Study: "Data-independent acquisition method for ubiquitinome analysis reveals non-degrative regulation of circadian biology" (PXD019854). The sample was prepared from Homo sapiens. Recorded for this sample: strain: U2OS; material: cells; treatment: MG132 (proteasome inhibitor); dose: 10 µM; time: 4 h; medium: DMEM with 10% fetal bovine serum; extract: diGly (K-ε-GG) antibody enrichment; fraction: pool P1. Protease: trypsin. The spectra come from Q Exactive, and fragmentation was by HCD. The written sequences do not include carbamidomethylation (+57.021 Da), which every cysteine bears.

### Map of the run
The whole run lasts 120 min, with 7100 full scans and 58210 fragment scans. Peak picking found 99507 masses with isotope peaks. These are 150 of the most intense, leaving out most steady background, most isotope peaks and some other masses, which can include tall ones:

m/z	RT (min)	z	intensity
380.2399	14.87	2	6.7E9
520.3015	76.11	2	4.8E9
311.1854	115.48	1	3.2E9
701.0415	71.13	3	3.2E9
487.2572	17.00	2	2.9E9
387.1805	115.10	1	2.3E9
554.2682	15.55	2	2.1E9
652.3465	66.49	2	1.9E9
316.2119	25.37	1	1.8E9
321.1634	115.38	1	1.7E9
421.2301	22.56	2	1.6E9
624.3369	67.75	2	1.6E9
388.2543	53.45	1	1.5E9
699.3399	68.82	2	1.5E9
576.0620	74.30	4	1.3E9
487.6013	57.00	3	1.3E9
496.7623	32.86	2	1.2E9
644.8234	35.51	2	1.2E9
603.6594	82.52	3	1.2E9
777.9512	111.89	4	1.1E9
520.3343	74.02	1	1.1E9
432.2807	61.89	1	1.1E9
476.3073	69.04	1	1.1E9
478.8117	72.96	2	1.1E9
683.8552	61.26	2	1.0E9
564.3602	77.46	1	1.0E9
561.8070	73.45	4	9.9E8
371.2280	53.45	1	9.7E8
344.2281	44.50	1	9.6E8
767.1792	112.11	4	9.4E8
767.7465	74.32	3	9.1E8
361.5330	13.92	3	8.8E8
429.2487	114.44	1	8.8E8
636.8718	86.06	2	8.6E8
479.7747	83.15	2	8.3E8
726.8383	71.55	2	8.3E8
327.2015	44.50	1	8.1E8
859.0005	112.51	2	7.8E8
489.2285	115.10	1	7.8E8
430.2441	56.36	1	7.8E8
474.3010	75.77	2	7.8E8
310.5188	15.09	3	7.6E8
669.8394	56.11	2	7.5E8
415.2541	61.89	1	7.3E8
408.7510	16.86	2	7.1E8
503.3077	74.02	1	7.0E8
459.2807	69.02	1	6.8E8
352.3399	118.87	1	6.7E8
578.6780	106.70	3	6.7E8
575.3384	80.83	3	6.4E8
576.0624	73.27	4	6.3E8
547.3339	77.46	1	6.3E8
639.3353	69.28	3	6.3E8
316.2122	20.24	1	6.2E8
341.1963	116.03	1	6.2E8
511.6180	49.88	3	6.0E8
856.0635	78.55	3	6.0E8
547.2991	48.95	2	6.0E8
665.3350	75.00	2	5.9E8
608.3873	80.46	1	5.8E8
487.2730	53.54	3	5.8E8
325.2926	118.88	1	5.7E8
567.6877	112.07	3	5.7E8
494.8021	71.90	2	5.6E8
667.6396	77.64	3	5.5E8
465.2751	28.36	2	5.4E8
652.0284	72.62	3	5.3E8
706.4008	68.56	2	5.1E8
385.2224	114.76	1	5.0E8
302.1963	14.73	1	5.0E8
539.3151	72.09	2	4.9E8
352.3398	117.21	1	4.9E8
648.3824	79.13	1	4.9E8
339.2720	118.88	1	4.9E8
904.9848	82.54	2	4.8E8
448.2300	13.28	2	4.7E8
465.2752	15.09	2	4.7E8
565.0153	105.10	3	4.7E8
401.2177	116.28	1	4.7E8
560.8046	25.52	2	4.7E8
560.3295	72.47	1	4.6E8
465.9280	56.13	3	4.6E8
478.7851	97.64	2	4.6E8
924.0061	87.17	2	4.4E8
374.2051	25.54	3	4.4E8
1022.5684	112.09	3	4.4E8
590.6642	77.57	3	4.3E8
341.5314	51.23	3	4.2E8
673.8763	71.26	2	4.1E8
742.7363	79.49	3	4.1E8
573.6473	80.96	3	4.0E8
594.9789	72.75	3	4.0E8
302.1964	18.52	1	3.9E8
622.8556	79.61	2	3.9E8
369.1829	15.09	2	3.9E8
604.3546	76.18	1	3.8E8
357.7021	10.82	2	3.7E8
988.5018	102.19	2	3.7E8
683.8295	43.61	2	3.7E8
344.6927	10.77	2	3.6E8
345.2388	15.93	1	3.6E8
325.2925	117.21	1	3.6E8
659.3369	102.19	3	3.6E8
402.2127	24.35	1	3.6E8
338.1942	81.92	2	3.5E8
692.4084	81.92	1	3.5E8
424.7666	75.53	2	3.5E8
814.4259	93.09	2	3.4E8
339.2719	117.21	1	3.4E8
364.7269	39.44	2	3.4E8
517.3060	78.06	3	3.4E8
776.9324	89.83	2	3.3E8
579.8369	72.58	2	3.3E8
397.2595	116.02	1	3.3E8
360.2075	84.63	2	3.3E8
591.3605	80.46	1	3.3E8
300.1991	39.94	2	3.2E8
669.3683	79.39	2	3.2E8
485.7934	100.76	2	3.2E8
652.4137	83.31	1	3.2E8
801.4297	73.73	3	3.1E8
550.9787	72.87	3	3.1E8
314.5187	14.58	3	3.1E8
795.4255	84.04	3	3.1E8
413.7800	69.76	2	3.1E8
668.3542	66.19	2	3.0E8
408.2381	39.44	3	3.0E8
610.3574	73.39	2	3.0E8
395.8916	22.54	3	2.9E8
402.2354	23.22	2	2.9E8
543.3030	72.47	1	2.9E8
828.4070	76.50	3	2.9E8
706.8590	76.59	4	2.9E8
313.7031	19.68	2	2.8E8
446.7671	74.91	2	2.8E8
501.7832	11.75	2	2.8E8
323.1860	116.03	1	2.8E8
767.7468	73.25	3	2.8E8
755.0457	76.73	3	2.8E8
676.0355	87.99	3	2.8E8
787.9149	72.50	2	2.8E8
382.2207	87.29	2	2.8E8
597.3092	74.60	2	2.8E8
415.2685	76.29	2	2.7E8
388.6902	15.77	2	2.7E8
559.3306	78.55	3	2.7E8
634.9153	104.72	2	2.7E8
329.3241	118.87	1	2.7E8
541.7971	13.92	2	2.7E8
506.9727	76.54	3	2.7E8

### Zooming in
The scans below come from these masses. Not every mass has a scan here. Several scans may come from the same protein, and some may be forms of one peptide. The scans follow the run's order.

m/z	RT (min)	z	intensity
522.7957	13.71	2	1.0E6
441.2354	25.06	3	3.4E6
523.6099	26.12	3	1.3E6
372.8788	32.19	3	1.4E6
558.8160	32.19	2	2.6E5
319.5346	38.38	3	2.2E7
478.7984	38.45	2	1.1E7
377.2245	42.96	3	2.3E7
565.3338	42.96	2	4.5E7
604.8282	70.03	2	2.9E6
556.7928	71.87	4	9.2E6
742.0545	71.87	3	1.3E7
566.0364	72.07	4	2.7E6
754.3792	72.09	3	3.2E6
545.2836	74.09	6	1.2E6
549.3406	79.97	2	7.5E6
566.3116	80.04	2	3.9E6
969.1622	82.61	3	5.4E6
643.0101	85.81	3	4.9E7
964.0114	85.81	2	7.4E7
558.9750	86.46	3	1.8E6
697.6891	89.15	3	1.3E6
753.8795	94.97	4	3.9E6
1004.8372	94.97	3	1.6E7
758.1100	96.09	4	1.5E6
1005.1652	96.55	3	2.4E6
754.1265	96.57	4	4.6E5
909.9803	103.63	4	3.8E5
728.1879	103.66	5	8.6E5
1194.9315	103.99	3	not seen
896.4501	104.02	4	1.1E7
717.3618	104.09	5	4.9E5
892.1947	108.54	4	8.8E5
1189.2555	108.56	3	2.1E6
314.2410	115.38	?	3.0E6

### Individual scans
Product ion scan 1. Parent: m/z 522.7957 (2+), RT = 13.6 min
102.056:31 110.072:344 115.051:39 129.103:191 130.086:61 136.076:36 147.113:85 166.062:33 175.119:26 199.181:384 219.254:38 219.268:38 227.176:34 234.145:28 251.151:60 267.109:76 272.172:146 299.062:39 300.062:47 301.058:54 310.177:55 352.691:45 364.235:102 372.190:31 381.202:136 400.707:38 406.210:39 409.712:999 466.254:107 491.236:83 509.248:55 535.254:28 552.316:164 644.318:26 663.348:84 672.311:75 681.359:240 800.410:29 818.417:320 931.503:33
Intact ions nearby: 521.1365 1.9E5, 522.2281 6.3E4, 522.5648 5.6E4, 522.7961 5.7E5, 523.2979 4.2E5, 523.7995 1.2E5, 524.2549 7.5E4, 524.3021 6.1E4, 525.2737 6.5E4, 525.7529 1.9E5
Peptide: IIHEK(+114.04)YK - 0.99
Protein: DNA-directed RNA polymerase III subunit RPC1 (POLR3A, O14802)
Labelled peaks: 102.056 immonium E, 110.072 immonium H, 129.103 y(1)-H2O, 130.086 y(1)-NH3, 136.076 immonium Y, 147.113 y(1), 199.181 a(2), 227.176 b(2), 251.151 internal-IH, 267.109 internal-HE, 310.177 y(2), 364.235 b(3), 372.190 internal-EK(+114.04), 400.707 y(5)-H2O 2+, 406.210 internal-K(+114.04)Y, 409.712 y(5) 2+, 466.254 y(6) 2+, 491.236 internal-HEK(+114.04)-H2O, 509.248 internal-HEK(+114.04), 535.254 internal-EK(+114.04)Y, 552.316 y(3), 663.348 y(4)-H2O, 672.311 internal-HEK(+114.04)Y, 681.359 y(4), 800.410 y(5)-H2O, 818.417 y(5), 931.503 y(6)

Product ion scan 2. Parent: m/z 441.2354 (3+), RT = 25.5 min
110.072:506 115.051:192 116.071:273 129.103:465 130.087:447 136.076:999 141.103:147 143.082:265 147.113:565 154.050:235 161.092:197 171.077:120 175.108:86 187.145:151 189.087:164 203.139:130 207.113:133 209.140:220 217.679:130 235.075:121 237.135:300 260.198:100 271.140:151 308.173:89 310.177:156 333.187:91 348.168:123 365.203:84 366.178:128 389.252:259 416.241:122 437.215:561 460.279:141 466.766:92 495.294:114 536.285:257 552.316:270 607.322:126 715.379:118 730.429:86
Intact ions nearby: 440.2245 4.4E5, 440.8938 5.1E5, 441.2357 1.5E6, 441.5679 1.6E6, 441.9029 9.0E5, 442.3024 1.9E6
Peptide: HVEAVAYYK(+114.04)K - 0.99
Protein: Small glutamine-rich tetratricopeptide repeat-containing protein alpha (SGTA, O43765)
Labelled peaks: 110.072 immonium H, 129.103 y(1)-H2O, 130.087 y(1)-NH3, 136.076 immonium Y, 147.113 y(1), 209.140 a(2), 237.135 b(2), 348.168 b(3)-H2O, 366.178 b(3), 389.252 y(2), 437.215 b(4), 536.285 b(5), 552.316 y(3), 607.322 b(6), 715.379 y(4)

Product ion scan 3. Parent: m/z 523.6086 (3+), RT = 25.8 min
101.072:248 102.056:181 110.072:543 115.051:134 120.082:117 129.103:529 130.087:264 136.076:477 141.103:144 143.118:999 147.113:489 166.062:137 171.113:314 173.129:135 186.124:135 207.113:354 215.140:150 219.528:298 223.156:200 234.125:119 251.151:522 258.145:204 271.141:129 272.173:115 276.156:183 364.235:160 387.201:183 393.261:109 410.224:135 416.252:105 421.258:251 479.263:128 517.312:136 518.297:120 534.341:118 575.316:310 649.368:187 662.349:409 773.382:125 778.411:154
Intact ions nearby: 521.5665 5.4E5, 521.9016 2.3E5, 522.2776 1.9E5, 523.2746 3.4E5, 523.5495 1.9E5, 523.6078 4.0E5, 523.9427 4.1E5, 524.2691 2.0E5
Peptide: AVIHIDEQSGK(+114.04)EK picked at isotope +1 - 0.99
Protein: DNA-directed RNA polymerase III subunit RPC1 (POLR3A, O14802)
Labelled peaks: 101.072 immonium Q, 102.056 immonium E, 110.072 immonium H, 129.103 y(1)-H2O, 130.087 y(1)-NH3, 143.118 a(2), 147.113 y(1), 171.113 b(2), 223.156 internal-IH-CO, 251.151 internal-IH, 258.145 y(2)-H2O, 276.156 y(2), 364.235 internal-IHI, 387.201 internal-SGK(+114.04), 393.261 a(4), 421.258 b(4), 479.263 internal-IHID, 518.297 y(3), 534.341 b(5), 575.316 y(4), 649.368 b(6), 662.349 y(5), 773.382 y(6)-NH3, 778.411 b(7)

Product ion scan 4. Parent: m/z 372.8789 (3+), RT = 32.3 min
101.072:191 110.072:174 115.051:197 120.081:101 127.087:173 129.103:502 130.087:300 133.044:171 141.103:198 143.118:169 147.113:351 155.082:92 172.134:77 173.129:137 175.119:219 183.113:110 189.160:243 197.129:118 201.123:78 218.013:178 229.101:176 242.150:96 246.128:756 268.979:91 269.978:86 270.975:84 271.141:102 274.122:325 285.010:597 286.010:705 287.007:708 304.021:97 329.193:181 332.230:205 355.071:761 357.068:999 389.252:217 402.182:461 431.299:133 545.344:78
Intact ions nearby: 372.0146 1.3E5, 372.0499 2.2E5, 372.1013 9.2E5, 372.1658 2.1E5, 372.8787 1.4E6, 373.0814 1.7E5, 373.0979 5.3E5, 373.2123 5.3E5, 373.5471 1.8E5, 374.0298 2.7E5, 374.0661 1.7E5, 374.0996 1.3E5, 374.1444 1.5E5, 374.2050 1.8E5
Peptide: CLQLNVK(+114.04)K - 0.98
Protein: Probable C-mannosyltransferase DPY19L4 (DPY19L4, Q7Z388)
Labelled peaks: 101.072 immonium Q, 129.103 y(1)-H2O, 130.087 y(1)-NH3, 133.044 a(1), 147.113 y(1), 246.128 a(2), 274.122 b(2), 389.252 y(2), 402.182 b(3)

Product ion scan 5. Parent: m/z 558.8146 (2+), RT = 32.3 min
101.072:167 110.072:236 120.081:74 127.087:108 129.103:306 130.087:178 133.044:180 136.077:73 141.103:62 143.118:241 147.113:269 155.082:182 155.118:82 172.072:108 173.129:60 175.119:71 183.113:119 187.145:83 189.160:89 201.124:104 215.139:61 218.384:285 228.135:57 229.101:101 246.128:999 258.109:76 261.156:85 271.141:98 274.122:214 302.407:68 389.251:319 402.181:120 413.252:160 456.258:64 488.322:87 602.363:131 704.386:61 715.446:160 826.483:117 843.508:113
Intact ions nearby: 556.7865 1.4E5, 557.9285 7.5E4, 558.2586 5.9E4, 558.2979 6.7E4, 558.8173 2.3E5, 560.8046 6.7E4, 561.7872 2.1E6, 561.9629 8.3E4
Same neutral mass as scan 4, at another charge and at about the same time. Shared peaks include scan 4's b(2), b(3), y(1) and y(2).
Peptide: CLQLNVK(+114.04)K - 0.99
Protein: Probable C-mannosyltransferase DPY19L4 (DPY19L4, Q7Z388)
Labelled peaks: 101.072 immonium Q, 129.103 y(1)-H2O, 130.087 y(1)-NH3, 133.044 a(1), 147.113 y(1), 228.135 internal-LN, 246.128 a(2), 274.122 b(2), 389.251 y(2), 402.181 b(3), 456.258 internal-NVK(+114.04), 488.322 y(3), 602.363 y(4), 715.446 y(5), 826.483 y(6)-NH3, 843.508 y(6)

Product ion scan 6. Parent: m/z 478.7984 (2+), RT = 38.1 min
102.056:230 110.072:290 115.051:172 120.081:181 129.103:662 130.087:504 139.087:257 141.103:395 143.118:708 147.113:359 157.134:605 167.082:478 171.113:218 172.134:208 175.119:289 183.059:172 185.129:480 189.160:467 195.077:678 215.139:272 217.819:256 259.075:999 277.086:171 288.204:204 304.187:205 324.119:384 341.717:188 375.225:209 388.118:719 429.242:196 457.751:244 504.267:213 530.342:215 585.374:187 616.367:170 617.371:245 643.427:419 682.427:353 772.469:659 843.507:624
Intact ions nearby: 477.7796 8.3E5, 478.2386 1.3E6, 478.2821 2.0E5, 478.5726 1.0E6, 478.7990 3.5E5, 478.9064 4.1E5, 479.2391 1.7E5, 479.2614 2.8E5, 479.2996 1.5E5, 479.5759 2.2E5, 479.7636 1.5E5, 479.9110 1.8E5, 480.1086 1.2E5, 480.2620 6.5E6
Peptide: IAELK(+114.04)LR - 0.99
Protein: Small glutamine-rich tetratricopeptide repeat-containing protein alpha (SGTA, O43765)
Labelled peaks: 102.056 immonium E, 157.134 a(2), 175.119 y(1), 185.129 b(2), 288.204 y(2), 530.342 y(3), 643.427 y(4), 772.469 y(5), 843.507 y(6)

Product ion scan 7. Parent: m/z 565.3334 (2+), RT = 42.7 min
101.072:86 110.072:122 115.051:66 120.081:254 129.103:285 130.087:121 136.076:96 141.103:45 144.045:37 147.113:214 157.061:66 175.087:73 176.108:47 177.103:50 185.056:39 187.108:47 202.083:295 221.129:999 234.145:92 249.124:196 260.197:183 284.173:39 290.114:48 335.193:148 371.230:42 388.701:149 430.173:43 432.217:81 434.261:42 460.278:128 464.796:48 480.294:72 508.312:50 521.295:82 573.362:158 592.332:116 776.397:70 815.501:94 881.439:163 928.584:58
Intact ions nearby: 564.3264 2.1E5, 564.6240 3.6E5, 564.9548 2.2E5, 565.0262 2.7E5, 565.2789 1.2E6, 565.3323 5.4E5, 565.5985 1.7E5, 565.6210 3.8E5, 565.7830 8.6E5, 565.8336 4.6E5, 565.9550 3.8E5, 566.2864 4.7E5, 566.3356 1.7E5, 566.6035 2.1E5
Peptide: SNLK(+114.04)IAELK - 0.99
Protein: Small glutamine-rich tetratricopeptide repeat-containing protein alpha (SGTA, O43765)
Labelled peaks: 129.103 y(1)-H2O, 130.087 y(1)-NH3, 147.113 y(1), 185.056 b(2)-NH3, 202.083 b(2), 260.197 y(2), 371.230 y(3)-H2O, 460.278 y(4), 464.796 y(7) 2+, 573.362 y(5), 815.501 y(6), 928.584 y(7)

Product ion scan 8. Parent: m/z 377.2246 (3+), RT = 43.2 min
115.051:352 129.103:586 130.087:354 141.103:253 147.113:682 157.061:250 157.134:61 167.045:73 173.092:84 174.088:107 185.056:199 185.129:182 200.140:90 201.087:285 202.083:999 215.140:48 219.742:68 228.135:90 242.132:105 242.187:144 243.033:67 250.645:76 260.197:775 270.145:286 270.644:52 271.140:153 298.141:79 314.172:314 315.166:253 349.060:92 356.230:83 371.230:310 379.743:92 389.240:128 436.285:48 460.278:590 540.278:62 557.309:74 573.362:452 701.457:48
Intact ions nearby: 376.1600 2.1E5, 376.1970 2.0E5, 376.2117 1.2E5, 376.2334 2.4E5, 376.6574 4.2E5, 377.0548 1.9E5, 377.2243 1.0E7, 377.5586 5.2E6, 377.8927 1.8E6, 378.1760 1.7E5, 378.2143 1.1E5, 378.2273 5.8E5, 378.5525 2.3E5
Same neutral mass as scan 7, in a different charge state. The peaks in common include scan 7's b(2), y(1), y(2), y(4) and y(5).
Peptide: SNLK(+114.04)IAELK - 0.99
Protein: Small glutamine-rich tetratricopeptide repeat-containing protein alpha (SGTA, O43765)
Labelled peaks: 129.103 y(1)-H2O, 130.087 y(1)-NH3, 147.113 y(1), 157.134 internal-IA-CO, 173.092 internal-AE-CO, 174.088 a(2), 185.056 b(2)-NH3, 185.129 internal-IA, 200.140 internal-NL-CO, 201.087 internal-AE, 202.083 b(2), 228.135 internal-NL, 242.187 y(2)-H2O, 260.197 y(2), 270.644 b(4)-NH3 2+, 298.141 b(3)-NH3, 314.172 internal-IAE, 315.166 b(3), 356.230 internal-LK(+114.04), 371.230 y(3)-H2O, 389.240 y(3), 460.278 y(4), 540.278 b(4)-NH3, 557.309 b(4), 573.362 y(5)

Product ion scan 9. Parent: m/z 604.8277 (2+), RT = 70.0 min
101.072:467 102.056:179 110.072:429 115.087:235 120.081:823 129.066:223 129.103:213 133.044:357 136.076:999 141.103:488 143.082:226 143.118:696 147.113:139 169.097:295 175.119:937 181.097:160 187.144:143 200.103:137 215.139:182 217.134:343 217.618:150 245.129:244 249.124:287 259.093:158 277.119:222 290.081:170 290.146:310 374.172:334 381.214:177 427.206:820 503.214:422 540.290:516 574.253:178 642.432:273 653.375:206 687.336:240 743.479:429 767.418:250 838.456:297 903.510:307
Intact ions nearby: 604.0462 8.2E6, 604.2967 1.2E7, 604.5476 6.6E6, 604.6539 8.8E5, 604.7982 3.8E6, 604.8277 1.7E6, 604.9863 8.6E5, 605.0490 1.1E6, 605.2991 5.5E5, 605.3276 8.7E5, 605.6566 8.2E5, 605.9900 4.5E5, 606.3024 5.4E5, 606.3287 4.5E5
Peptide: AAYCTGLLLAR - 0.99
Protein: Large ribosomal subunit protein uL18 (RPL5, P46777)
Labelled peaks: 115.087 a(2), 133.044 immonium C(cam), 136.076 immonium Y, 143.082 b(2), 175.119 y(1), 642.432 y(6), 743.479 y(7), 903.510 y(8)

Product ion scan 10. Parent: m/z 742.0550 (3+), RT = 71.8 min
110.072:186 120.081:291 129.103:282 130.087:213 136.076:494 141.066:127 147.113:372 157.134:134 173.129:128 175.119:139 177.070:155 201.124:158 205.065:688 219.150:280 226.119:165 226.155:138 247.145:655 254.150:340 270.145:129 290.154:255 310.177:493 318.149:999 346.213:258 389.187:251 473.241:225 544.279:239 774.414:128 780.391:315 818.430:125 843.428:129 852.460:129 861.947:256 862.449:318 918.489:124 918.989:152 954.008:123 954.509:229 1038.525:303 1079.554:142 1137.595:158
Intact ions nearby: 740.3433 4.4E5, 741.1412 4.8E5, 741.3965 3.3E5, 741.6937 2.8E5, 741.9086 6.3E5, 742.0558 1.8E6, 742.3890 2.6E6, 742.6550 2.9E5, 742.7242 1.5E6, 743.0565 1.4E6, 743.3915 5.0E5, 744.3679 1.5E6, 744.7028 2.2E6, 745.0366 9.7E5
Peptide: M(+15.99)GLALSSLNK(+114.04)HVEAVAYYK - 0.99
Protein: Small glutamine-rich tetratricopeptide repeat-containing protein alpha (SGTA, O43765)
Labelled peaks: 110.072 immonium H, 129.103 y(1)-H2O, 130.087 y(1)-NH3, 136.076 immonium Y, 141.066 b(2)-CH4SO, 147.113 y(1), 173.129 internal-LS-CO, 177.070 a(2), 201.124 internal-LS, 205.065 b(2), 254.150 b(3)-CH4SO, 290.154 a(3), 310.177 y(2), 318.149 b(3), 389.187 b(4), 473.241 y(3), 544.279 y(4), 818.430 y(13) 2+, 843.428 y(7), 861.947 y(14) 2+, 862.449 y(14) 2+ isotope, 918.489 y(15) 2+, 918.989 y(15) 2+ isotope, 954.008 y(16) 2+, 954.509 y(16) 2+ isotope, 1079.554 y(9)

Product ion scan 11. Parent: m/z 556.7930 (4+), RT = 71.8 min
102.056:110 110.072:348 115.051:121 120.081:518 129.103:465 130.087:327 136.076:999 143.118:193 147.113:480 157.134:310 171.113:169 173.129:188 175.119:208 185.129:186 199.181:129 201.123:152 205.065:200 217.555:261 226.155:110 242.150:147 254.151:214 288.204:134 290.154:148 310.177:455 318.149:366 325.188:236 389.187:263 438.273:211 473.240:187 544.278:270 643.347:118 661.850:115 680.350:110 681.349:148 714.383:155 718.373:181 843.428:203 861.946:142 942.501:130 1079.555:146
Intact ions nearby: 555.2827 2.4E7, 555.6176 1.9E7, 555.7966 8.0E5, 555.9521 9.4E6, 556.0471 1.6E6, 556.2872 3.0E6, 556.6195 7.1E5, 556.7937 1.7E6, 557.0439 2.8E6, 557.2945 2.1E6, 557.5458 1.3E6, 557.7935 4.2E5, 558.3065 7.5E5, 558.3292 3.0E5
The same neutral mass as scan 10, at another charge and at about the same time. Shared peaks include scan 10's b(4), y(1), y(2), y(3), y(4), y(7), y(9) and y(14) 2+.
Peptide: M(+15.99)GLALSSLNK(+114.04)HVEAVAYYK - 0.99
Protein: Small glutamine-rich tetratricopeptide repeat-containing protein alpha (SGTA, O43765)
Labelled peaks: 102.056 immonium E, 110.072 immonium H, 129.103 y(1)-H2O, 130.087 y(1)-NH3, 136.076 immonium Y, 143.118 internal-GL-CO, 147.113 y(1), 157.134 internal-LA-CO, 171.113 internal-GL, 173.129 internal-LS-CO, 185.129 internal-LA, 201.123 internal-LS, 205.065 b(2), 242.150 internal-GLA, 254.151 b(3)-CH4SO, 290.154 a(3), 310.177 y(2), 318.149 b(3), 325.188 b(4)-CH4SO, 389.187 b(4), 438.273 b(5)-CH4SO, 473.240 y(3), 544.278 y(4), 643.347 y(5), 714.383 y(6), 718.373 y(11) 2+, 843.428 y(7), 861.946 y(14) 2+, 942.501 y(8), 1079.555 y(9)

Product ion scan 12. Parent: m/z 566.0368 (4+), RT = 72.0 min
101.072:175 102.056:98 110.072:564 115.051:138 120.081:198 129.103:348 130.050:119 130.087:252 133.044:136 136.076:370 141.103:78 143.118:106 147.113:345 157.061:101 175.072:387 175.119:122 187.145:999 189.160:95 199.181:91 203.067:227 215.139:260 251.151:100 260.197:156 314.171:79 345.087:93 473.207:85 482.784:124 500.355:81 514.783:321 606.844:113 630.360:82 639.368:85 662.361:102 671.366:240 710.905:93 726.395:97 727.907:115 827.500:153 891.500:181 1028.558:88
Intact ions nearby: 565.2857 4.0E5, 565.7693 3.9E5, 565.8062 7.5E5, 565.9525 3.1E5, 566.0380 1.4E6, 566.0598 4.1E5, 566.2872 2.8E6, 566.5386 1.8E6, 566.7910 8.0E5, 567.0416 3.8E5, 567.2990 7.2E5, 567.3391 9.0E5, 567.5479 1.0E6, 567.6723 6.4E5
Peptide: DSCK(+114.04)TTIEAIHGLM(+15.99)SQVIK - 0.90
Protein: COP9 signalosome complex subunit 5 (COPS5, Q92905)
Labelled peaks: 101.072 immonium Q, 102.056 immonium E, 110.072 immonium H, 129.103 y(1)-H2O, 130.087 y(1)-NH3, 133.044 immonium C(cam), 147.113 y(1), 175.072 a(2), 187.145 internal-TI-CO, 203.067 b(2), 215.139 internal-TI, 251.151 internal-IH, 260.197 y(2), 314.171 internal-IEA, 345.087 b(3)-H2O, 482.784 y(9)-CH4SO 2+, 514.783 y(9) 2+, 606.844 y(11) 2+, 639.368 y(12)-CH4SO 2+, 662.361 y(12)-H2O 2+, 671.366 y(12) 2+, 727.907 y(13) 2+, 827.500 y(8)-CH4SO, 891.500 y(8), 1028.558 y(9)

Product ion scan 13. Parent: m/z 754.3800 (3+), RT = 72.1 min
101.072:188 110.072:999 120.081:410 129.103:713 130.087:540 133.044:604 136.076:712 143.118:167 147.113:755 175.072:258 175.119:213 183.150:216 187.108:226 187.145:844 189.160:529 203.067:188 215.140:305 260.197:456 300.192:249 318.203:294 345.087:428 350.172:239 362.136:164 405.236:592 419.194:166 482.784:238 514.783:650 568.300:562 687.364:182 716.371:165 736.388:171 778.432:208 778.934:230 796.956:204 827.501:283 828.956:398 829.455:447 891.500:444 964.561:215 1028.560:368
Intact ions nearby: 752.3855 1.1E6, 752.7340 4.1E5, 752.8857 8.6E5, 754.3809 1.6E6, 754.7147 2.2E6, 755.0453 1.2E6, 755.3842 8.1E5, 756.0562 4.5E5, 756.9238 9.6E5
Same neutral mass as scan 12, at another charge and at about the same time. Shared peaks include scan 12's b(2), y(1), y(2), y(8), y(9) and y(9) 2+.
Peptide: DSCK(+114.04)TTIEAIHGLM(+15.99)SQVIK - 0.90
Protein: COP9 signalosome complex subunit 5 (COPS5, Q92905)
Labelled peaks: 101.072 immonium Q, 110.072 immonium H, 129.103 y(1)-H2O, 130.087 y(1)-NH3, 133.044 immonium C(cam), 147.113 y(1), 175.072 a(2), 203.067 b(2), 260.197 y(2), 345.087 b(3)-H2O, 482.784 y(9)-CH4SO 2+, 514.783 y(9) 2+, 778.432 y(14) 2+, 778.934 y(14) 2+ isotope, 796.956 y(15)-CH4SO 2+, 827.501 y(8)-CH4SO, 828.956 y(15) 2+, 829.455 y(15) 2+ isotope, 891.500 y(8), 964.561 y(9)-CH4SO, 1028.560 y(9)

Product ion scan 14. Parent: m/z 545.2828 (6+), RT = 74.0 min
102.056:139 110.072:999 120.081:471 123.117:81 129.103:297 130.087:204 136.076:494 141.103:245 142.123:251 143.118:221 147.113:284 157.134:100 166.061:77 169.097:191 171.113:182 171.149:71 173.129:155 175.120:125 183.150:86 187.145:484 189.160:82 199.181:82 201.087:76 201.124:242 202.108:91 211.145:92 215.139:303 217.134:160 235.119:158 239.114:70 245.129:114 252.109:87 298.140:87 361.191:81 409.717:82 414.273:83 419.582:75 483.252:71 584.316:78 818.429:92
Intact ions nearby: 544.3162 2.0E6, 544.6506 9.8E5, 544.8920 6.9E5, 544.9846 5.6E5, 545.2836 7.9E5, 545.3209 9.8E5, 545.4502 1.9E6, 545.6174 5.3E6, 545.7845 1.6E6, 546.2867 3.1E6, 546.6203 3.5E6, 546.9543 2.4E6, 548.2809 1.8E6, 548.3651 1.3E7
Peptide: ITPAETLNHPFVNM(+15.99)K(+114.04)HLLDFPHSNHVK - 0.60; alternatively another sequence or form - 0.40
Protein: Homeodomain-interacting protein kinase 3 (HIPK3, Q9H422), if the peptide is right
Labelled peaks: 102.056 immonium E, 110.072 immonium H, 120.081 immonium F, 129.103 y(1)-H2O, 130.087 y(1)-NH3, 141.103 internal-PA-CO, 147.113 y(1), 169.097 internal-PA, 187.145 a(2), 201.087 internal-AE, 215.139 b(2), 217.134 internal-PF-CO, 235.119 internal-HP, 245.129 internal-PF, 252.109 internal-NH, 298.140 internal-PAE, 361.191 y(6) 2+, 409.717 y(7) 2+, 483.252 y(8) 2+, 584.316 y(5), 818.429 y(7)

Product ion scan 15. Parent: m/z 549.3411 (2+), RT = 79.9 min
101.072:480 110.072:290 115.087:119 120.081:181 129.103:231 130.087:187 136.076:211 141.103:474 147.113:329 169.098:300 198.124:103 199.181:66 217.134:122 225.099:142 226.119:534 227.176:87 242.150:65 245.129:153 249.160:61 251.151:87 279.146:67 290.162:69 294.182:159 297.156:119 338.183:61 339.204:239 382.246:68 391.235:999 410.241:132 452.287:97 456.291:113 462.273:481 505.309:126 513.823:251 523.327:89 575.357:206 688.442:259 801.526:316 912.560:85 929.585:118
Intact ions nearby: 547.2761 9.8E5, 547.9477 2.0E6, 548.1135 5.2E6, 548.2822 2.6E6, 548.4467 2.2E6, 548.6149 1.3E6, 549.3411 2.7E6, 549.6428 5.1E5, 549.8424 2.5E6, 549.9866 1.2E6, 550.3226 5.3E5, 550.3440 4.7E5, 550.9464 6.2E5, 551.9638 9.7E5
Peptide: APQLLIAPFK - 0.99
Protein: Prolyl 4-hydroxylase subunit alpha-2 (P4HA2, O15460)
Labelled peaks: 101.072 immonium Q, 120.081 immonium F, 129.103 y(1)-H2O, 130.087 y(1)-NH3, 141.103 a(2), 147.113 y(1), 169.098 b(2), 198.124 internal-PQ-CO, 199.181 internal-LL-CO, 217.134 internal-PF-CO, 226.119 internal-PQ, 227.176 internal-LL, 242.150 internal-QL, 245.129 internal-PF, 279.146 b(3)-H2O, 294.182 y(2), 297.156 b(3), 339.204 internal-PQL, 382.246 a(4), 391.235 y(3), 410.241 b(4), 452.287 internal-PQLL, 462.273 y(4), 513.823 y(9) 2+, 523.327 b(5), 575.357 y(5), 688.442 y(6), 801.526 y(7), 912.560 y(8)-NH3, 929.585 y(8)

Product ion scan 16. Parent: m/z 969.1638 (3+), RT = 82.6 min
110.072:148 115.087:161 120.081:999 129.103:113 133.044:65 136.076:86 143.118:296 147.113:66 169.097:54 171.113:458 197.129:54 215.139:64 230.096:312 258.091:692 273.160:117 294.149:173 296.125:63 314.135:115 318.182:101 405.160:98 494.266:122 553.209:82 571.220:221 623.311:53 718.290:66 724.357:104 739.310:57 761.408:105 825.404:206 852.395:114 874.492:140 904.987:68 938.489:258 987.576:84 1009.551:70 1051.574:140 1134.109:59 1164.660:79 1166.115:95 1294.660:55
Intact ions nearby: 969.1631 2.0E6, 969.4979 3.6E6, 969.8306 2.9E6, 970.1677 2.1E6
Peptide: AVFPCPSEPALSK(+114.04)NELILTTESIM(+15.99)K - 0.99
Protein: DNA-directed RNA polymerase III subunit RPC1 (POLR3A, O14802)
Labelled peaks: 120.081 immonium F, 129.103 y(1)-H2O, 133.044 immonium C(cam), 143.118 a(2), 147.113 y(1), 169.097 internal-PA, 171.113 b(2), 197.129 internal-LT-H2O, 215.139 internal-LT, 230.096 internal-PC-CO, 258.091 internal-PC, 294.149 y(2), 296.125 internal-PSE-H2O, 314.135 internal-PSE, 318.182 b(3), 405.160 internal-FPC, 494.266 y(4), 571.220 internal-PCPSE, 623.311 y(5), 724.357 y(6), 761.408 y(7)-CH4SO, 825.404 y(7), 874.492 y(8)-CH4SO, 938.489 y(8), 987.576 y(9)-CH4SO, 1009.551 y(17) 2+, 1051.574 y(9), 1134.109 y(20)-CH4SO 2+, 1164.660 y(10), 1166.115 y(20) 2+, 1294.660 y(22) 2+

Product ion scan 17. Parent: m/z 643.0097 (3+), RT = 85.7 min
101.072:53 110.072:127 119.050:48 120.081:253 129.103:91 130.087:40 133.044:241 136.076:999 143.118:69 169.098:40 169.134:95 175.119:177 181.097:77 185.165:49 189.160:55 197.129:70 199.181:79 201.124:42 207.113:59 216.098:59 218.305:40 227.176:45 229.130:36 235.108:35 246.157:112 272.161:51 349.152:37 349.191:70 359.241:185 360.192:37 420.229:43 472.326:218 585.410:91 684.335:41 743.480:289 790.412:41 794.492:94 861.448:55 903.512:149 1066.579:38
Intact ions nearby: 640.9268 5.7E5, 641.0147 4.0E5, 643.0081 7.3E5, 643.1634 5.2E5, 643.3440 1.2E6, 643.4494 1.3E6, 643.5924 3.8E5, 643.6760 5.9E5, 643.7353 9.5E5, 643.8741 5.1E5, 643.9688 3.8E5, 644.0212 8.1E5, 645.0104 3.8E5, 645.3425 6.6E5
Compared with scan 9, the neutral mass is about 718.37 Da heavier. Shared peaks include that scan's y(1), y(7) and y(8). Moved by the same mass: that scan's b(2) to 861.448 (b(9) here).
Peptide: VGLTNYAAAYCTGLLLAR - 0.99
Protein: Large ribosomal subunit protein uL18 (RPL5, P46777)
Labelled peaks: 129.103 a(2), 133.044 immonium C(cam), 136.076 immonium Y, 175.119 y(1), 199.181 internal-LL-CO, 207.113 internal-YA-CO, 216.098 internal-TN, 227.176 internal-LL, 229.130 y(2)-NH3, 235.108 internal-YA, 246.157 y(2), 272.161 internal-GLT, 349.152 internal-NYA, 359.241 y(3), 472.326 y(4), 585.410 y(5), 743.480 y(7), 790.412 b(8), 861.448 b(9), 903.512 y(8), 1066.579 y(9)

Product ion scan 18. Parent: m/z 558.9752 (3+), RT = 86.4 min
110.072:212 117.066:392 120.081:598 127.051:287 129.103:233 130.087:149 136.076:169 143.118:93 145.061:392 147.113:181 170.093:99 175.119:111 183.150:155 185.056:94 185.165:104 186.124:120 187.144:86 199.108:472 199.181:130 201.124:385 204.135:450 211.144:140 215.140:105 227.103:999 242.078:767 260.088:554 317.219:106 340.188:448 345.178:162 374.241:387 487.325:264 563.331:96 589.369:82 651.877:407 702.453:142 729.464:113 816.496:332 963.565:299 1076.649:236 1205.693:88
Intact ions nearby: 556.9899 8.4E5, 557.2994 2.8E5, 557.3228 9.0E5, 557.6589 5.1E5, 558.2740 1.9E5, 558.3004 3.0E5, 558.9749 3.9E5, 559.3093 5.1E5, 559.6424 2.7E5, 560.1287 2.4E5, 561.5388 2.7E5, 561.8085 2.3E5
Peptide: GSDLPELFSK(+114.04)LGLGK - 0.99
Protein: Protein bicaudal C homolog 1 (BICC1, Q9H694)
Labelled peaks: 117.066 a(2), 120.081 immonium F, 127.051 b(2)-H2O, 129.103 y(1)-H2O, 130.087 y(1)-NH3, 145.061 b(2), 147.113 y(1), 183.150 internal-LP-CO, 186.124 y(2)-H2O, 199.108 internal-PE-CO, 204.135 y(2), 211.144 internal-LP, 227.103 internal-PE, 242.078 b(3)-H2O, 260.088 b(3), 317.219 y(3), 340.188 internal-LPE, 374.241 y(4), 487.325 y(5), 651.877 y(11) 2+, 729.464 y(6), 816.496 y(7), 963.565 y(8), 1076.649 y(9), 1205.693 y(10)

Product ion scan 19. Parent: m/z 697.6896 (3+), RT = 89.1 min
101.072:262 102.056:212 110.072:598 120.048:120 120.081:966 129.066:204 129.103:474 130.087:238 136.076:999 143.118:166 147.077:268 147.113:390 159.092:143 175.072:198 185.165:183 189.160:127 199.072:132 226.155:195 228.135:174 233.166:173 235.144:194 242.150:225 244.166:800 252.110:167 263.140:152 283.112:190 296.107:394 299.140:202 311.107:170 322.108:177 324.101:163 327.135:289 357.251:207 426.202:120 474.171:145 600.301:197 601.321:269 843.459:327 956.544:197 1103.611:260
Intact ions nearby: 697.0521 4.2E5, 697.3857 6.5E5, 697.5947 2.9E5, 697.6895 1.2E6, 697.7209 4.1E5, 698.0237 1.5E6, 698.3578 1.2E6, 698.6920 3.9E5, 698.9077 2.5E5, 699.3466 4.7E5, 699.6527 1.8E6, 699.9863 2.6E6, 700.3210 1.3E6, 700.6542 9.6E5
Peptide: SSM(+15.99)YYVLQFLK(+114.04)EDLPK - 0.99
Protein: DNA-directed RNA polymerase III subunit RPC1 (POLR3A, O14802)
Labelled peaks: 101.072 immonium Q, 102.056 immonium E, 120.081 immonium F, 129.103 y(1)-H2O, 130.087 y(1)-NH3, 136.076 immonium Y, 147.077 a(2), 147.113 y(1), 175.072 b(2), 226.155 y(2)-H2O, 235.144 internal-YV-CO, 242.150 internal-LQ, 244.166 y(2), 263.140 internal-YV, 283.112 internal-M(+15.99)Y-CO, 299.140 internal-YY-CO, 311.107 internal-M(+15.99)Y, 322.108 b(3), 327.135 internal-YY, 357.251 y(3), 426.202 internal-YYV, 474.171 internal-M(+15.99)YY, 600.301 internal-LK(+114.04)ED, 601.321 y(5), 843.459 y(6), 956.544 y(7), 1103.611 y(8)

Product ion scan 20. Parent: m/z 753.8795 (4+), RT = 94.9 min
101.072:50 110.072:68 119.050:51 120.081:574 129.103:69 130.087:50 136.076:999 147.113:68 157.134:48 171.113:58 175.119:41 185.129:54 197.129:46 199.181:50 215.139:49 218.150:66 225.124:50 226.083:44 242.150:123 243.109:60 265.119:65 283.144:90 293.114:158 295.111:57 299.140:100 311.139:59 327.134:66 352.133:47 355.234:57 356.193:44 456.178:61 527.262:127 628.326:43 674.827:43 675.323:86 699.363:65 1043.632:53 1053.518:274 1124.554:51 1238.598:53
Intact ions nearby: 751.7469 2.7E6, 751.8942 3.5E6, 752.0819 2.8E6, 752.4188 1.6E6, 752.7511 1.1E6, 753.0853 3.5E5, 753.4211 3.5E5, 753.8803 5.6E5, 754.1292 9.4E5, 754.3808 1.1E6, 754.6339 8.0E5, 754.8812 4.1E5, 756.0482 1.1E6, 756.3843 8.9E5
Peptide: LGLALNYSVFYYEIQNAPEQACHLAK - 0.90
Protein: 14-3-3 protein gamma (YWHAG, P61981)
Labelled peaks: 101.072 immonium Q, 110.072 immonium H, 120.081 immonium F, 129.103 y(1)-H2O, 130.087 y(1)-NH3, 136.076 immonium Y, 147.113 y(1), 157.134 internal-LA-CO, 171.113 b(2), 185.129 internal-LA, 218.150 y(2), 242.150 internal-IQ, 243.109 internal-QN, 265.119 internal-YE-CO, 283.144 internal-FY-CO, 293.114 internal-YE, 299.140 internal-YY-CO, 311.139 internal-FY, 327.134 internal-YY, 355.234 b(4), 356.193 internal-IQN, 456.178 internal-YYE, 527.262 y(9) 2+, 628.326 y(5), 674.827 y(12)-H2O 2+, 675.323 y(12)-NH3 2+, 699.363 y(6), 1053.518 y(9), 1124.554 y(10), 1238.598 y(11)

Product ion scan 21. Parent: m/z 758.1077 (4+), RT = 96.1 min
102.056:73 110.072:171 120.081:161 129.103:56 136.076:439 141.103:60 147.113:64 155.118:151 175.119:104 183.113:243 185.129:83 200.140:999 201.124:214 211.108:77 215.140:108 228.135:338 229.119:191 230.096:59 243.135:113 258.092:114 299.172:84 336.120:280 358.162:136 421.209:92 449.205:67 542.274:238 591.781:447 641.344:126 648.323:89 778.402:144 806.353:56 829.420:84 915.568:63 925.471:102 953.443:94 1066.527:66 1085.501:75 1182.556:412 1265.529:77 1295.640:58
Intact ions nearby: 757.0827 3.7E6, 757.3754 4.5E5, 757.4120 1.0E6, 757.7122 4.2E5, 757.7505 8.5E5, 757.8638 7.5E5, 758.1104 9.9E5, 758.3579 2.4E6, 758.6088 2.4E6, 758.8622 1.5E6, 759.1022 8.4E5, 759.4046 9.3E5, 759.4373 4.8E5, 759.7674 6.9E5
Peptide: NLADCLGHYGYIDLELPCFHVGYFR - 0.90
Protein: DNA-directed RNA polymerase III subunit RPC1 (POLR3A, O14802)
Labelled peaks: 102.056 immonium E, 110.072 immonium H, 120.081 immonium F, 136.076 immonium Y, 175.119 y(1), 185.129 internal-LA, 200.140 a(2), 201.124 internal-ID-CO, 211.108 b(2)-NH3, 215.140 internal-LE-CO, 228.135 b(2), 229.119 internal-ID, 230.096 internal-PC-CO, 243.135 internal-LE, 258.092 internal-PC, 299.172 b(3), 358.162 internal-DLE, 449.205 internal-GYID, 542.274 y(4), 591.781 y(9) 2+, 641.344 y(5), 648.323 y(10) 2+, 778.402 y(6), 925.471 y(7), 1085.501 y(8), 1182.556 y(9), 1295.640 y(10)

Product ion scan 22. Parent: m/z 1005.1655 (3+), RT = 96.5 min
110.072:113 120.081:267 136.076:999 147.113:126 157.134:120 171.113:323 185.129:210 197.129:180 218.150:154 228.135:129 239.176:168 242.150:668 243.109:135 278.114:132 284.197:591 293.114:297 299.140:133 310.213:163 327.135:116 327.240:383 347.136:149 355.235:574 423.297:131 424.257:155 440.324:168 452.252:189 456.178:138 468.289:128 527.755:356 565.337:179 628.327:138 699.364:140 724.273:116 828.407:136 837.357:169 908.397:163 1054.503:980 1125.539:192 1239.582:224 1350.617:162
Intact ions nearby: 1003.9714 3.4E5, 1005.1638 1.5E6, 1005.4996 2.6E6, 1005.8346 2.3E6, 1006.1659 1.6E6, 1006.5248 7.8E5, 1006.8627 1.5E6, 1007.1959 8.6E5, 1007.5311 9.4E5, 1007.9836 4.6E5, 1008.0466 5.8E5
Compared with scan 20, this peptide measures about 0.99 Da heavier. Recurring here: scan 20's b(2), b(4), y(1), y(2), y(5) and y(6). Moved by the same mass, divided by the ion's charge: scan 20's y(9) to 1054.503, y(9) 2+ to 527.755, y(10) to 1125.539, y(11) to 1239.582.
Peptide: LGLALNYSVFYYEIQNAPEQ(+0.98)ACHLAK - 0.90
Protein: 14-3-3 protein gamma (YWHAG, P61981)
Labelled peaks: 110.072 immonium H, 120.081 immonium F, 136.076 immonium Y, 147.113 y(1), 157.134 internal-LA-CO, 171.113 b(2), 185.129 internal-LA, 218.150 y(2), 228.135 internal-LN, 242.150 internal-IQ, 243.109 internal-QN, 278.114 internal-NY, 284.197 b(3), 293.114 internal-YE, 299.140 internal-YY-CO, 327.135 internal-YY, 327.240 a(4), 355.235 b(4), 456.178 internal-YYE, 468.289 y(4), 527.755 y(9) 2+, 565.337 b(6)-NH3, 628.327 y(5), 699.364 y(6), 724.273 internal-PEQ(+0.98)ACH, 828.407 y(7), 1054.503 y(9), 1125.539 y(10), 1239.582 y(11), 1350.617 y(12)-NH3

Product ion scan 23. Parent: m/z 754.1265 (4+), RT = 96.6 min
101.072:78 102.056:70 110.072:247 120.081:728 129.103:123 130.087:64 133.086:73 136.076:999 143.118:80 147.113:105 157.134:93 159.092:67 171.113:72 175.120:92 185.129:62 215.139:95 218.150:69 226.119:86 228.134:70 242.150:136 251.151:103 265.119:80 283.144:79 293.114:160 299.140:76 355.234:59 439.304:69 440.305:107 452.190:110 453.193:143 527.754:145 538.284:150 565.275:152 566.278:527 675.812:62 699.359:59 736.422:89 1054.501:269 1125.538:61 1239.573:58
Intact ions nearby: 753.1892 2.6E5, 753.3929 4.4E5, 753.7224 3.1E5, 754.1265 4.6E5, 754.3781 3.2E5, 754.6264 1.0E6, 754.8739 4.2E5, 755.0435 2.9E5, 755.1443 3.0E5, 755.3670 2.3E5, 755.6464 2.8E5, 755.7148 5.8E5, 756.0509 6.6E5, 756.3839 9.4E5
The same neutral mass as scan 22, at another charge and at about the same time. Shared peaks include scan 22's b(4), y(1), y(2), y(6), y(9), y(9) 2+, y(10) and y(11).
Peptide: LGLALNYSVFYYEIQNAPEQ(+0.98)ACHLAK - 0.85; alternatively another sequence or form - 0.15
Protein: 14-3-3 protein gamma (YWHAG, P61981)
Labelled peaks: 101.072 immonium Q, 102.056 immonium E, 110.072 immonium H, 120.081 immonium F, 129.103 y(1)-H2O, 130.087 y(1)-NH3, 136.076 immonium Y, 143.118 a(2), 147.113 y(1), 157.134 internal-LA-CO, 171.113 b(2), 185.129 internal-LA, 218.150 y(2), 228.134 internal-LN, 242.150 internal-IQ, 251.151 internal-HL, 265.119 internal-YE-CO, 293.114 internal-YE, 355.234 b(4), 527.754 y(9) 2+, 675.812 y(12)-NH3 2+, 699.359 y(6), 1054.501 y(9), 1125.538 y(10), 1239.573 y(11)

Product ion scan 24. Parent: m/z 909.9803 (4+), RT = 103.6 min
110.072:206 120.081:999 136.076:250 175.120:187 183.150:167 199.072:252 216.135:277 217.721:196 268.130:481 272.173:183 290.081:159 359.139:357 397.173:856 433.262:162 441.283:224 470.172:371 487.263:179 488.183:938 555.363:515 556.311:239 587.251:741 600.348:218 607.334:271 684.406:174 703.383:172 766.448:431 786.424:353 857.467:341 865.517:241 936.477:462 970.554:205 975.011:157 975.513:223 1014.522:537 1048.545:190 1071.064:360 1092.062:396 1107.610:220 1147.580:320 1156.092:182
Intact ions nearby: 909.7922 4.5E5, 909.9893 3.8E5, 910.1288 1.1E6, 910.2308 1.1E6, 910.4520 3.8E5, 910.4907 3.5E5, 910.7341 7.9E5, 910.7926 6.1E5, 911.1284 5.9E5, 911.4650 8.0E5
Peptide: K(+114.04)VVDPIVSNFLQSFETAIEHNK(+114.04)EVEPLLGR - 0.40; alternatively another sequence or form - 0.60
Protein: DNA-directed RNA polymerase III subunit RPC1 (POLR3A, O14802), if the peptide is right
Labelled peaks: 110.072 immonium H, 120.081 immonium F, 175.120 y(1), 433.262 b(7) 2+, 441.283 b(3), 555.363 y(5), 556.311 b(4), 607.334 b(10) 2+, 684.406 y(6), 703.383 y(11) 2+, 766.448 b(6), 865.517 b(7), 975.011 y(16) 2+, 975.513 y(16) 2+ isotope, 1048.545 y(17) 2+, 1092.062 y(18) 2+, 1147.580 y(19)-NH3 2+, 1156.092 y(19) 2+

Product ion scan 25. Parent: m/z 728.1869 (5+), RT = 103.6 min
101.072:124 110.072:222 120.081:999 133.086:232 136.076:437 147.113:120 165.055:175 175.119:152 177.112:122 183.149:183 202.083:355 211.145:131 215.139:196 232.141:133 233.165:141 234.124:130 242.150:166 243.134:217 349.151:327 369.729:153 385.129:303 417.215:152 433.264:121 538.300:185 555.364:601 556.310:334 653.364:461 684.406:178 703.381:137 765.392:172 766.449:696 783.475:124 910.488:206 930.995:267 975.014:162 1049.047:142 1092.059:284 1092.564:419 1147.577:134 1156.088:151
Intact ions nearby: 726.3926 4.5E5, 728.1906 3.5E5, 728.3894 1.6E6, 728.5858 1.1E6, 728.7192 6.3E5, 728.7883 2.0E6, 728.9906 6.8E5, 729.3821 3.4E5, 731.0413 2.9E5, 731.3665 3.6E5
Peptide: K(+114.04)VVDPIVSNFLQSFETAIEHNK(+114.04)EVEPLLGR - 0.40; alternatively another sequence or form - 0.60
Protein: DNA-directed RNA polymerase III subunit RPC1 (POLR3A, O14802), if the peptide is right
Labelled peaks: 101.072 immonium Q, 110.072 immonium H, 120.081 immonium F, 175.119 y(1), 183.149 internal-PI-CO, 202.083 internal-SN, 211.145 internal-PI, 215.139 internal-IE-CO, 232.141 y(2), 242.150 internal-LQ, 243.134 internal-IE, 349.151 internal-SNF, 433.264 b(7) 2+, 538.300 b(4)-H2O, 555.364 y(5), 556.310 b(4), 653.364 b(5), 684.406 y(6), 703.381 y(11) 2+, 766.449 b(6), 783.475 y(7), 910.488 y(15) 2+, 975.014 y(16) 2+, 1092.059 y(18) 2+, 1092.564 y(18) 2+ isotope, 1147.577 y(19)-NH3 2+, 1156.088 y(19) 2+

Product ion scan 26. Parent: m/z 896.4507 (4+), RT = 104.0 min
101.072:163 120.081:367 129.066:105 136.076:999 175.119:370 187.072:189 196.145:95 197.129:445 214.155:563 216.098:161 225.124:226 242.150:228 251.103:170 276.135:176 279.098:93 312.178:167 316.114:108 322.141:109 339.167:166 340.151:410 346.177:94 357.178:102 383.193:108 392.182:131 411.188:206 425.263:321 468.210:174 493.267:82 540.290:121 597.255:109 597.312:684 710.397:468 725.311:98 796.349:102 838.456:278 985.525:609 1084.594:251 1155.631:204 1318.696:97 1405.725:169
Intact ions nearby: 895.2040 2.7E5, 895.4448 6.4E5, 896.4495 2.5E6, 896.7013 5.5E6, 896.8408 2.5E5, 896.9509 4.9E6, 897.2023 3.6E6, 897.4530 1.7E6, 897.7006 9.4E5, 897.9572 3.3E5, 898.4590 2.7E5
Peptide: QLDAGEEATTTK(+114.04)SQVLDYLSYAVFQLGDLHR - 0.90
Protein: Prolyl 4-hydroxylase subunit alpha-2 (P4HA2, O15460)
Labelled peaks: 101.072 a(1), 120.081 immonium F, 129.066 internal-AG, 136.076 immonium Y, 175.119 y(1), 187.072 internal-DA, 214.155 a(2), 216.098 internal-SQ, 225.124 b(2)-NH3, 242.150 b(2), 251.103 internal-SY, 276.135 internal-FQ, 279.098 internal-DY, 312.178 y(2), 316.114 internal-GEE, 322.141 internal-SYA, 339.167 b(3)-H2O, 340.151 b(3)-NH3, 357.178 b(3), 392.182 internal-LDY, 411.188 b(4)-NH3, 425.263 y(3), 468.210 b(5)-NH3, 493.267 y(8) 2+, 540.290 y(4), 597.255 b(6)-NH3, 597.312 y(5), 710.397 y(6), 725.311 b(7)-H2O, 796.349 b(8)-H2O, 838.456 y(7), 985.525 y(8), 1084.594 y(9), 1155.631 y(10), 1318.696 y(11), 1405.725 y(12)

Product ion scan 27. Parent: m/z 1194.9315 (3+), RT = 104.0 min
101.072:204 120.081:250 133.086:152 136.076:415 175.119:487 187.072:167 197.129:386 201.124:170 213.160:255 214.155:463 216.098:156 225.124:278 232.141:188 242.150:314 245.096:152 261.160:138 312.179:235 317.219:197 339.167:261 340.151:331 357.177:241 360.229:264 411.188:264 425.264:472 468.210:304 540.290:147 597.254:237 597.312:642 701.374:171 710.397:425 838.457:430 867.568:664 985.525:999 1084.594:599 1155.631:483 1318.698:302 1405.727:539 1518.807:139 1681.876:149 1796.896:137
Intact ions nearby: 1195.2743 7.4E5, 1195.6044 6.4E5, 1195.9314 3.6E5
Same neutral mass as scan 26, in a different charge state and at about the same time. Shared peaks include that scan's y(5), y(6), y(7), y(8), y(9), y(10), y(11) and y(12).
Peptide: QLDAGEEATTTK(+114.04)SQVLDYLSYAVFQLGDLHR - 0.99
Protein: Prolyl 4-hydroxylase subunit alpha-2 (P4HA2, O15460)
Labelled peaks: 101.072 a(1), 120.081 immonium F, 136.076 immonium Y, 175.119 y(1), 187.072 internal-DA, 201.124 internal-LS, 213.160 internal-VL, 214.155 a(2), 216.098 internal-SQ, 225.124 b(2)-NH3, 242.150 b(2), 312.179 y(2), 339.167 b(3)-H2O, 340.151 b(3)-NH3, 357.177 b(3), 411.188 b(4)-NH3, 425.264 y(3), 468.210 b(5)-NH3, 540.290 y(4), 597.254 b(6)-NH3, 597.312 y(5), 710.397 y(6), 838.457 y(7), 985.525 y(8), 1084.594 y(9), 1155.631 y(10), 1318.698 y(11), 1405.727 y(12), 1518.807 y(13), 1681.876 y(14), 1796.896 y(15)

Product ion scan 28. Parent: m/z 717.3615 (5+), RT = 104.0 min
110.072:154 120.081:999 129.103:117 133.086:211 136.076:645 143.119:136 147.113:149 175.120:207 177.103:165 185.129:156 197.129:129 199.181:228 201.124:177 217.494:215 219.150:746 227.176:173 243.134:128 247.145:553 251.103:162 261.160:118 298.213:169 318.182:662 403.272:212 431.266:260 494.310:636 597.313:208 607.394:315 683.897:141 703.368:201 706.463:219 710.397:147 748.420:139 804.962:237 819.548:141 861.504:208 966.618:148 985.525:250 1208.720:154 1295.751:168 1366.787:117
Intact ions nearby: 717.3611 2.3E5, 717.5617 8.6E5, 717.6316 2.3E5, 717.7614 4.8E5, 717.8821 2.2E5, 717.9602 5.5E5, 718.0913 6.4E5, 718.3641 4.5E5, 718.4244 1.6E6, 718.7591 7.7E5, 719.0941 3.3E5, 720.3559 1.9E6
The same neutral mass as scan 27, at another charge and at about the same time. Shared peaks include scan 27's y(1), y(5), y(6) and y(8).
Peptide: QLDAGEEATTTK(+114.04)SQVLDYLSYAVFQLGDLHR - 0.60; alternatively another sequence or form - 0.40
Protein: Prolyl 4-hydroxylase subunit alpha-2 (P4HA2, O15460), if the peptide is right
Labelled peaks: 110.072 immonium H, 120.081 immonium F, 136.076 immonium Y, 175.120 y(1), 597.313 y(5), 703.368 y(12) 2+, 710.397 y(6), 985.525 y(8)
Probable second peptide in the scan: FVAIIIEASGGGAFLVLPLHK (3+, m/z 718.09): 147.113 y(1), 247.145 b(2), 318.182 b(3), 431.266 b(4), 494.310 y(4), 607.394 y(5), 706.463 y(6), 819.548 y(7), 966.618 y(8), 1208.720 y(12), 1295.751 y(13), 1366.787 y(14)

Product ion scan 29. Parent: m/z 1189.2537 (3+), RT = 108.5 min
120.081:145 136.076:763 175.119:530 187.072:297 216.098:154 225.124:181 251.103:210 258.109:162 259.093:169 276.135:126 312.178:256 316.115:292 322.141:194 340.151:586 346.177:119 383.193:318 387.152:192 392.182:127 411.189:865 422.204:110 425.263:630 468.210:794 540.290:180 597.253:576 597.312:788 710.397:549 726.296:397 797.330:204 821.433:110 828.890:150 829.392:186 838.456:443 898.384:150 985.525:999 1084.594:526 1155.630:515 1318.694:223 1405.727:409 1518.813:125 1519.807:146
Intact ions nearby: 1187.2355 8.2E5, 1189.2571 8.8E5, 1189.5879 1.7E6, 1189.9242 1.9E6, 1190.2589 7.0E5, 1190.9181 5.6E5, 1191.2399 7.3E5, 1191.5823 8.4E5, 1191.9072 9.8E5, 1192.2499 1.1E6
Relative to scan 27, the neutral mass is about 17.03 Da lighter. Shared peaks include scan 27's y(6), y(7), y(8), y(9), y(10), y(11), y(12) and y(13). Shifted by that mass: that scan's b(2) to 225.124, b(3) to 340.151.
Peptide: (-17.03)-QLDAGEEATTTK(+114.04)SQVLDYLSYAVFQLGDLHR - 0.99
Protein: Prolyl 4-hydroxylase subunit alpha-2 (P4HA2, O15460)
Labelled peaks: 120.081 immonium F, 136.076 immonium Y, 175.119 y(1), 187.072 internal-DA, 216.098 internal-SQ, 225.124 b(2), 251.103 internal-SY, 258.109 internal-AGE, 259.093 internal-EE, 276.135 internal-FQ, 312.178 y(2), 316.115 internal-GEE, 322.141 b(3)-H2O, 340.151 b(3), 383.193 a(4), 387.152 internal-AGEE, 392.182 internal-LDY, 411.189 b(4), 425.263 y(3), 468.210 b(5), 540.290 y(4), 597.253 b(6), 597.312 y(5), 710.397 y(6), 726.296 b(7), 797.330 b(8), 821.433 y(7)-NH3, 828.890 b(15) 2+, 829.392 b(15) 2+ isotope, 838.456 y(7), 898.384 b(9), 985.525 y(8), 1084.594 y(9), 1155.630 y(10), 1318.694 y(11), 1405.727 y(12), 1518.813 y(13), 1519.807 y(13) isotope

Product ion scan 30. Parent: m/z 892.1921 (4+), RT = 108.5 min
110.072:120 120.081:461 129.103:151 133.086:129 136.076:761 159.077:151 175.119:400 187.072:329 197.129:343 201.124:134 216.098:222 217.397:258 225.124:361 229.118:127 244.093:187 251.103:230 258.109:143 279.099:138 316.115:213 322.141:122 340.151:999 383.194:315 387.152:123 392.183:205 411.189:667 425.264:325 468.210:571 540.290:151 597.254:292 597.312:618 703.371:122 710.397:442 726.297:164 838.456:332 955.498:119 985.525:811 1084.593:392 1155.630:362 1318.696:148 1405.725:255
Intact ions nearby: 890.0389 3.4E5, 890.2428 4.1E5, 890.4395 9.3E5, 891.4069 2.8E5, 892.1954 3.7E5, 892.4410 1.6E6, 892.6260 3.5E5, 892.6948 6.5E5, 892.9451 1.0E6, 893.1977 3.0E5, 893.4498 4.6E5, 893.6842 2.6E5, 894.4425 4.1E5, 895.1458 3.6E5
The same neutral mass as scan 29, in a different charge state and at about the same time. The peaks in common include that scan's y(5), y(6), y(7), y(8), y(9), y(10), y(11) and y(12).
Peptide: (-17.03)-QLDAGEEATTTK(+114.04)SQVLDYLSYAVFQLGDLHR - 0.99
Protein: Prolyl 4-hydroxylase subunit alpha-2 (P4HA2, O15460)
Labelled peaks: 110.072 immonium H, 120.081 immonium F, 136.076 immonium Y, 159.077 internal-DA-CO, 175.119 y(1), 187.072 internal-DA, 197.129 a(2), 201.124 internal-LS, 216.098 internal-SQ, 225.124 b(2), 229.118 internal-LD, 244.093 internal-DAG, 251.103 internal-SY, 258.109 internal-AGE, 279.099 internal-DY, 316.115 internal-GEE, 322.141 b(3)-H2O, 340.151 b(3), 383.194 a(4), 387.152 internal-AGEE, 392.183 internal-LDY, 411.189 b(4), 425.264 y(3), 468.210 b(5), 540.290 y(4), 597.254 b(6), 597.312 y(5), 703.371 y(12) 2+, 710.397 y(6), 726.297 b(7), 838.456 y(7), 955.498 y(16) 2+, 985.525 y(8), 1084.593 y(9), 1155.630 y(10), 1318.696 y(11), 1405.725 y(12)

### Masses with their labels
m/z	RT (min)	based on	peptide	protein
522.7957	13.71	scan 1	IIHEK(+114.04)YK	POLR3A
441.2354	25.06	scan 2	HVEAVAYYK(+114.04)K	SGTA
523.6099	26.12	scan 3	AVIHIDEQSGK(+114.04)EK picked at isotope +1	POLR3A
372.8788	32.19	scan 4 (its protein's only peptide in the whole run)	CLQLNVK(+114.04)K	DPY19L4 (rests on one peptide)
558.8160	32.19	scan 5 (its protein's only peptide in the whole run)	CLQLNVK(+114.04)K	DPY19L4 (rests on one peptide)
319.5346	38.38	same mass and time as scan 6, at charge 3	IAELK(+114.04)LR	SGTA
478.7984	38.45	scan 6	IAELK(+114.04)LR	SGTA
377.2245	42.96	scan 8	SNLK(+114.04)IAELK	SGTA
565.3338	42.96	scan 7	SNLK(+114.04)IAELK	SGTA
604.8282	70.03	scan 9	AAYCTGLLLAR	RPL5
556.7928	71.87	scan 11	M(+15.99)GLALSSLNK(+114.04)HVEAVAYYK	SGTA
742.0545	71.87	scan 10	M(+15.99)GLALSSLNK(+114.04)HVEAVAYYK	SGTA
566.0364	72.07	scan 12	DSCK(+114.04)TTIEAIHGLM(+15.99)SQVIK	COPS5
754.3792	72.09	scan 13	DSCK(+114.04)TTIEAIHGLM(+15.99)SQVIK	COPS5
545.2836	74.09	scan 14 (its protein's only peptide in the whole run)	ITPAETLNHPFVNM(+15.99)K(+114.04)HLLDFPHSNHVK (uncertain)	HIPK3, if the peptide is right (rests on one peptide)
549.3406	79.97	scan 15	APQLLIAPFK	P4HA2
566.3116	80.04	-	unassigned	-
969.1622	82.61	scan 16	AVFPCPSEPALSK(+114.04)NELILTTESIM(+15.99)K	POLR3A
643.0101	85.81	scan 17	VGLTNYAAAYCTGLLLAR	RPL5
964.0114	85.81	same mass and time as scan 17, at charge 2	VGLTNYAAAYCTGLLLAR	RPL5
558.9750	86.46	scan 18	GSDLPELFSK(+114.04)LGLGK	BICC1
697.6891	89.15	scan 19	SSM(+15.99)YYVLQFLK(+114.04)EDLPK	POLR3A
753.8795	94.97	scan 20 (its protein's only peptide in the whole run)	LGLALNYSVFYYEIQNAPEQACHLAK	YWHAG (rests on one peptide)
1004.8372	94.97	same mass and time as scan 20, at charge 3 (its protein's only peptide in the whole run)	LGLALNYSVFYYEIQNAPEQACHLAK	YWHAG (rests on one peptide)
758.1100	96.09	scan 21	NLADCLGHYGYIDLELPCFHVGYFR	POLR3A
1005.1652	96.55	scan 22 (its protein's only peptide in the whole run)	LGLALNYSVFYYEIQNAPEQ(+0.98)ACHLAK	YWHAG (rests on one peptide)
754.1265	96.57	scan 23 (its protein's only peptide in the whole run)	LGLALNYSVFYYEIQNAPEQ(+0.98)ACHLAK	YWHAG (rests on one peptide)
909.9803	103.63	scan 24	K(+114.04)VVDPIVSNFLQSFETAIEHNK(+114.04)EVEPLLGR (only a guess)	POLR3A, if the peptide is right
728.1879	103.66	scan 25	K(+114.04)VVDPIVSNFLQSFETAIEHNK(+114.04)EVEPLLGR (only a guess)	POLR3A, if the peptide is right
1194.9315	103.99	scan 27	QLDAGEEATTTK(+114.04)SQVLDYLSYAVFQLGDLHR	P4HA2
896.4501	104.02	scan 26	QLDAGEEATTTK(+114.04)SQVLDYLSYAVFQLGDLHR	P4HA2
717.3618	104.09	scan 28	QLDAGEEATTTK(+114.04)SQVLDYLSYAVFQLGDLHR (uncertain)	P4HA2, if the peptide is right
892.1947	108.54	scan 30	(-17.03)-QLDAGEEATTTK(+114.04)SQVLDYLSYAVFQLGDLHR	P4HA2
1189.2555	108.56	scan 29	(-17.03)-QLDAGEEATTTK(+114.04)SQVLDYLSYAVFQLGDLHR	P4HA2
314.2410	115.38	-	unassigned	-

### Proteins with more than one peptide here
- Scans 1, 3, 16, 19 and 21: 5 peptides of DNA-directed RNA polymerase III subunit RPC1 (POLR3A, O14802). These scans cover residues 75-99, 174-180, 930-954, 1183-1198 and 1210-1222 of its 1390 residues. Scans 24 and 25 may belong here too.
- Scans 2, 6, 7, 8, 10 and 11: 4 peptides of Small glutamine-rich tetratricopeptide repeat-containing protein alpha (SGTA, O43765). These scans cover residues 165-184 and 197-207 of its 313 residues.
- Scans 9 and 17: 2 peptides of Large ribosomal subunit protein uL18 (RPL5, P46777). These scans cover residues 90-107 of its 297 residues.
- Scans 15, 26, 27, 29 and 30: 2 peptides of Prolyl 4-hydroxylase subunit alpha-2 (P4HA2, O15460). These scans cover residues 195-225 and 319-328 of its 535 residues. Scan 28 may belong here too.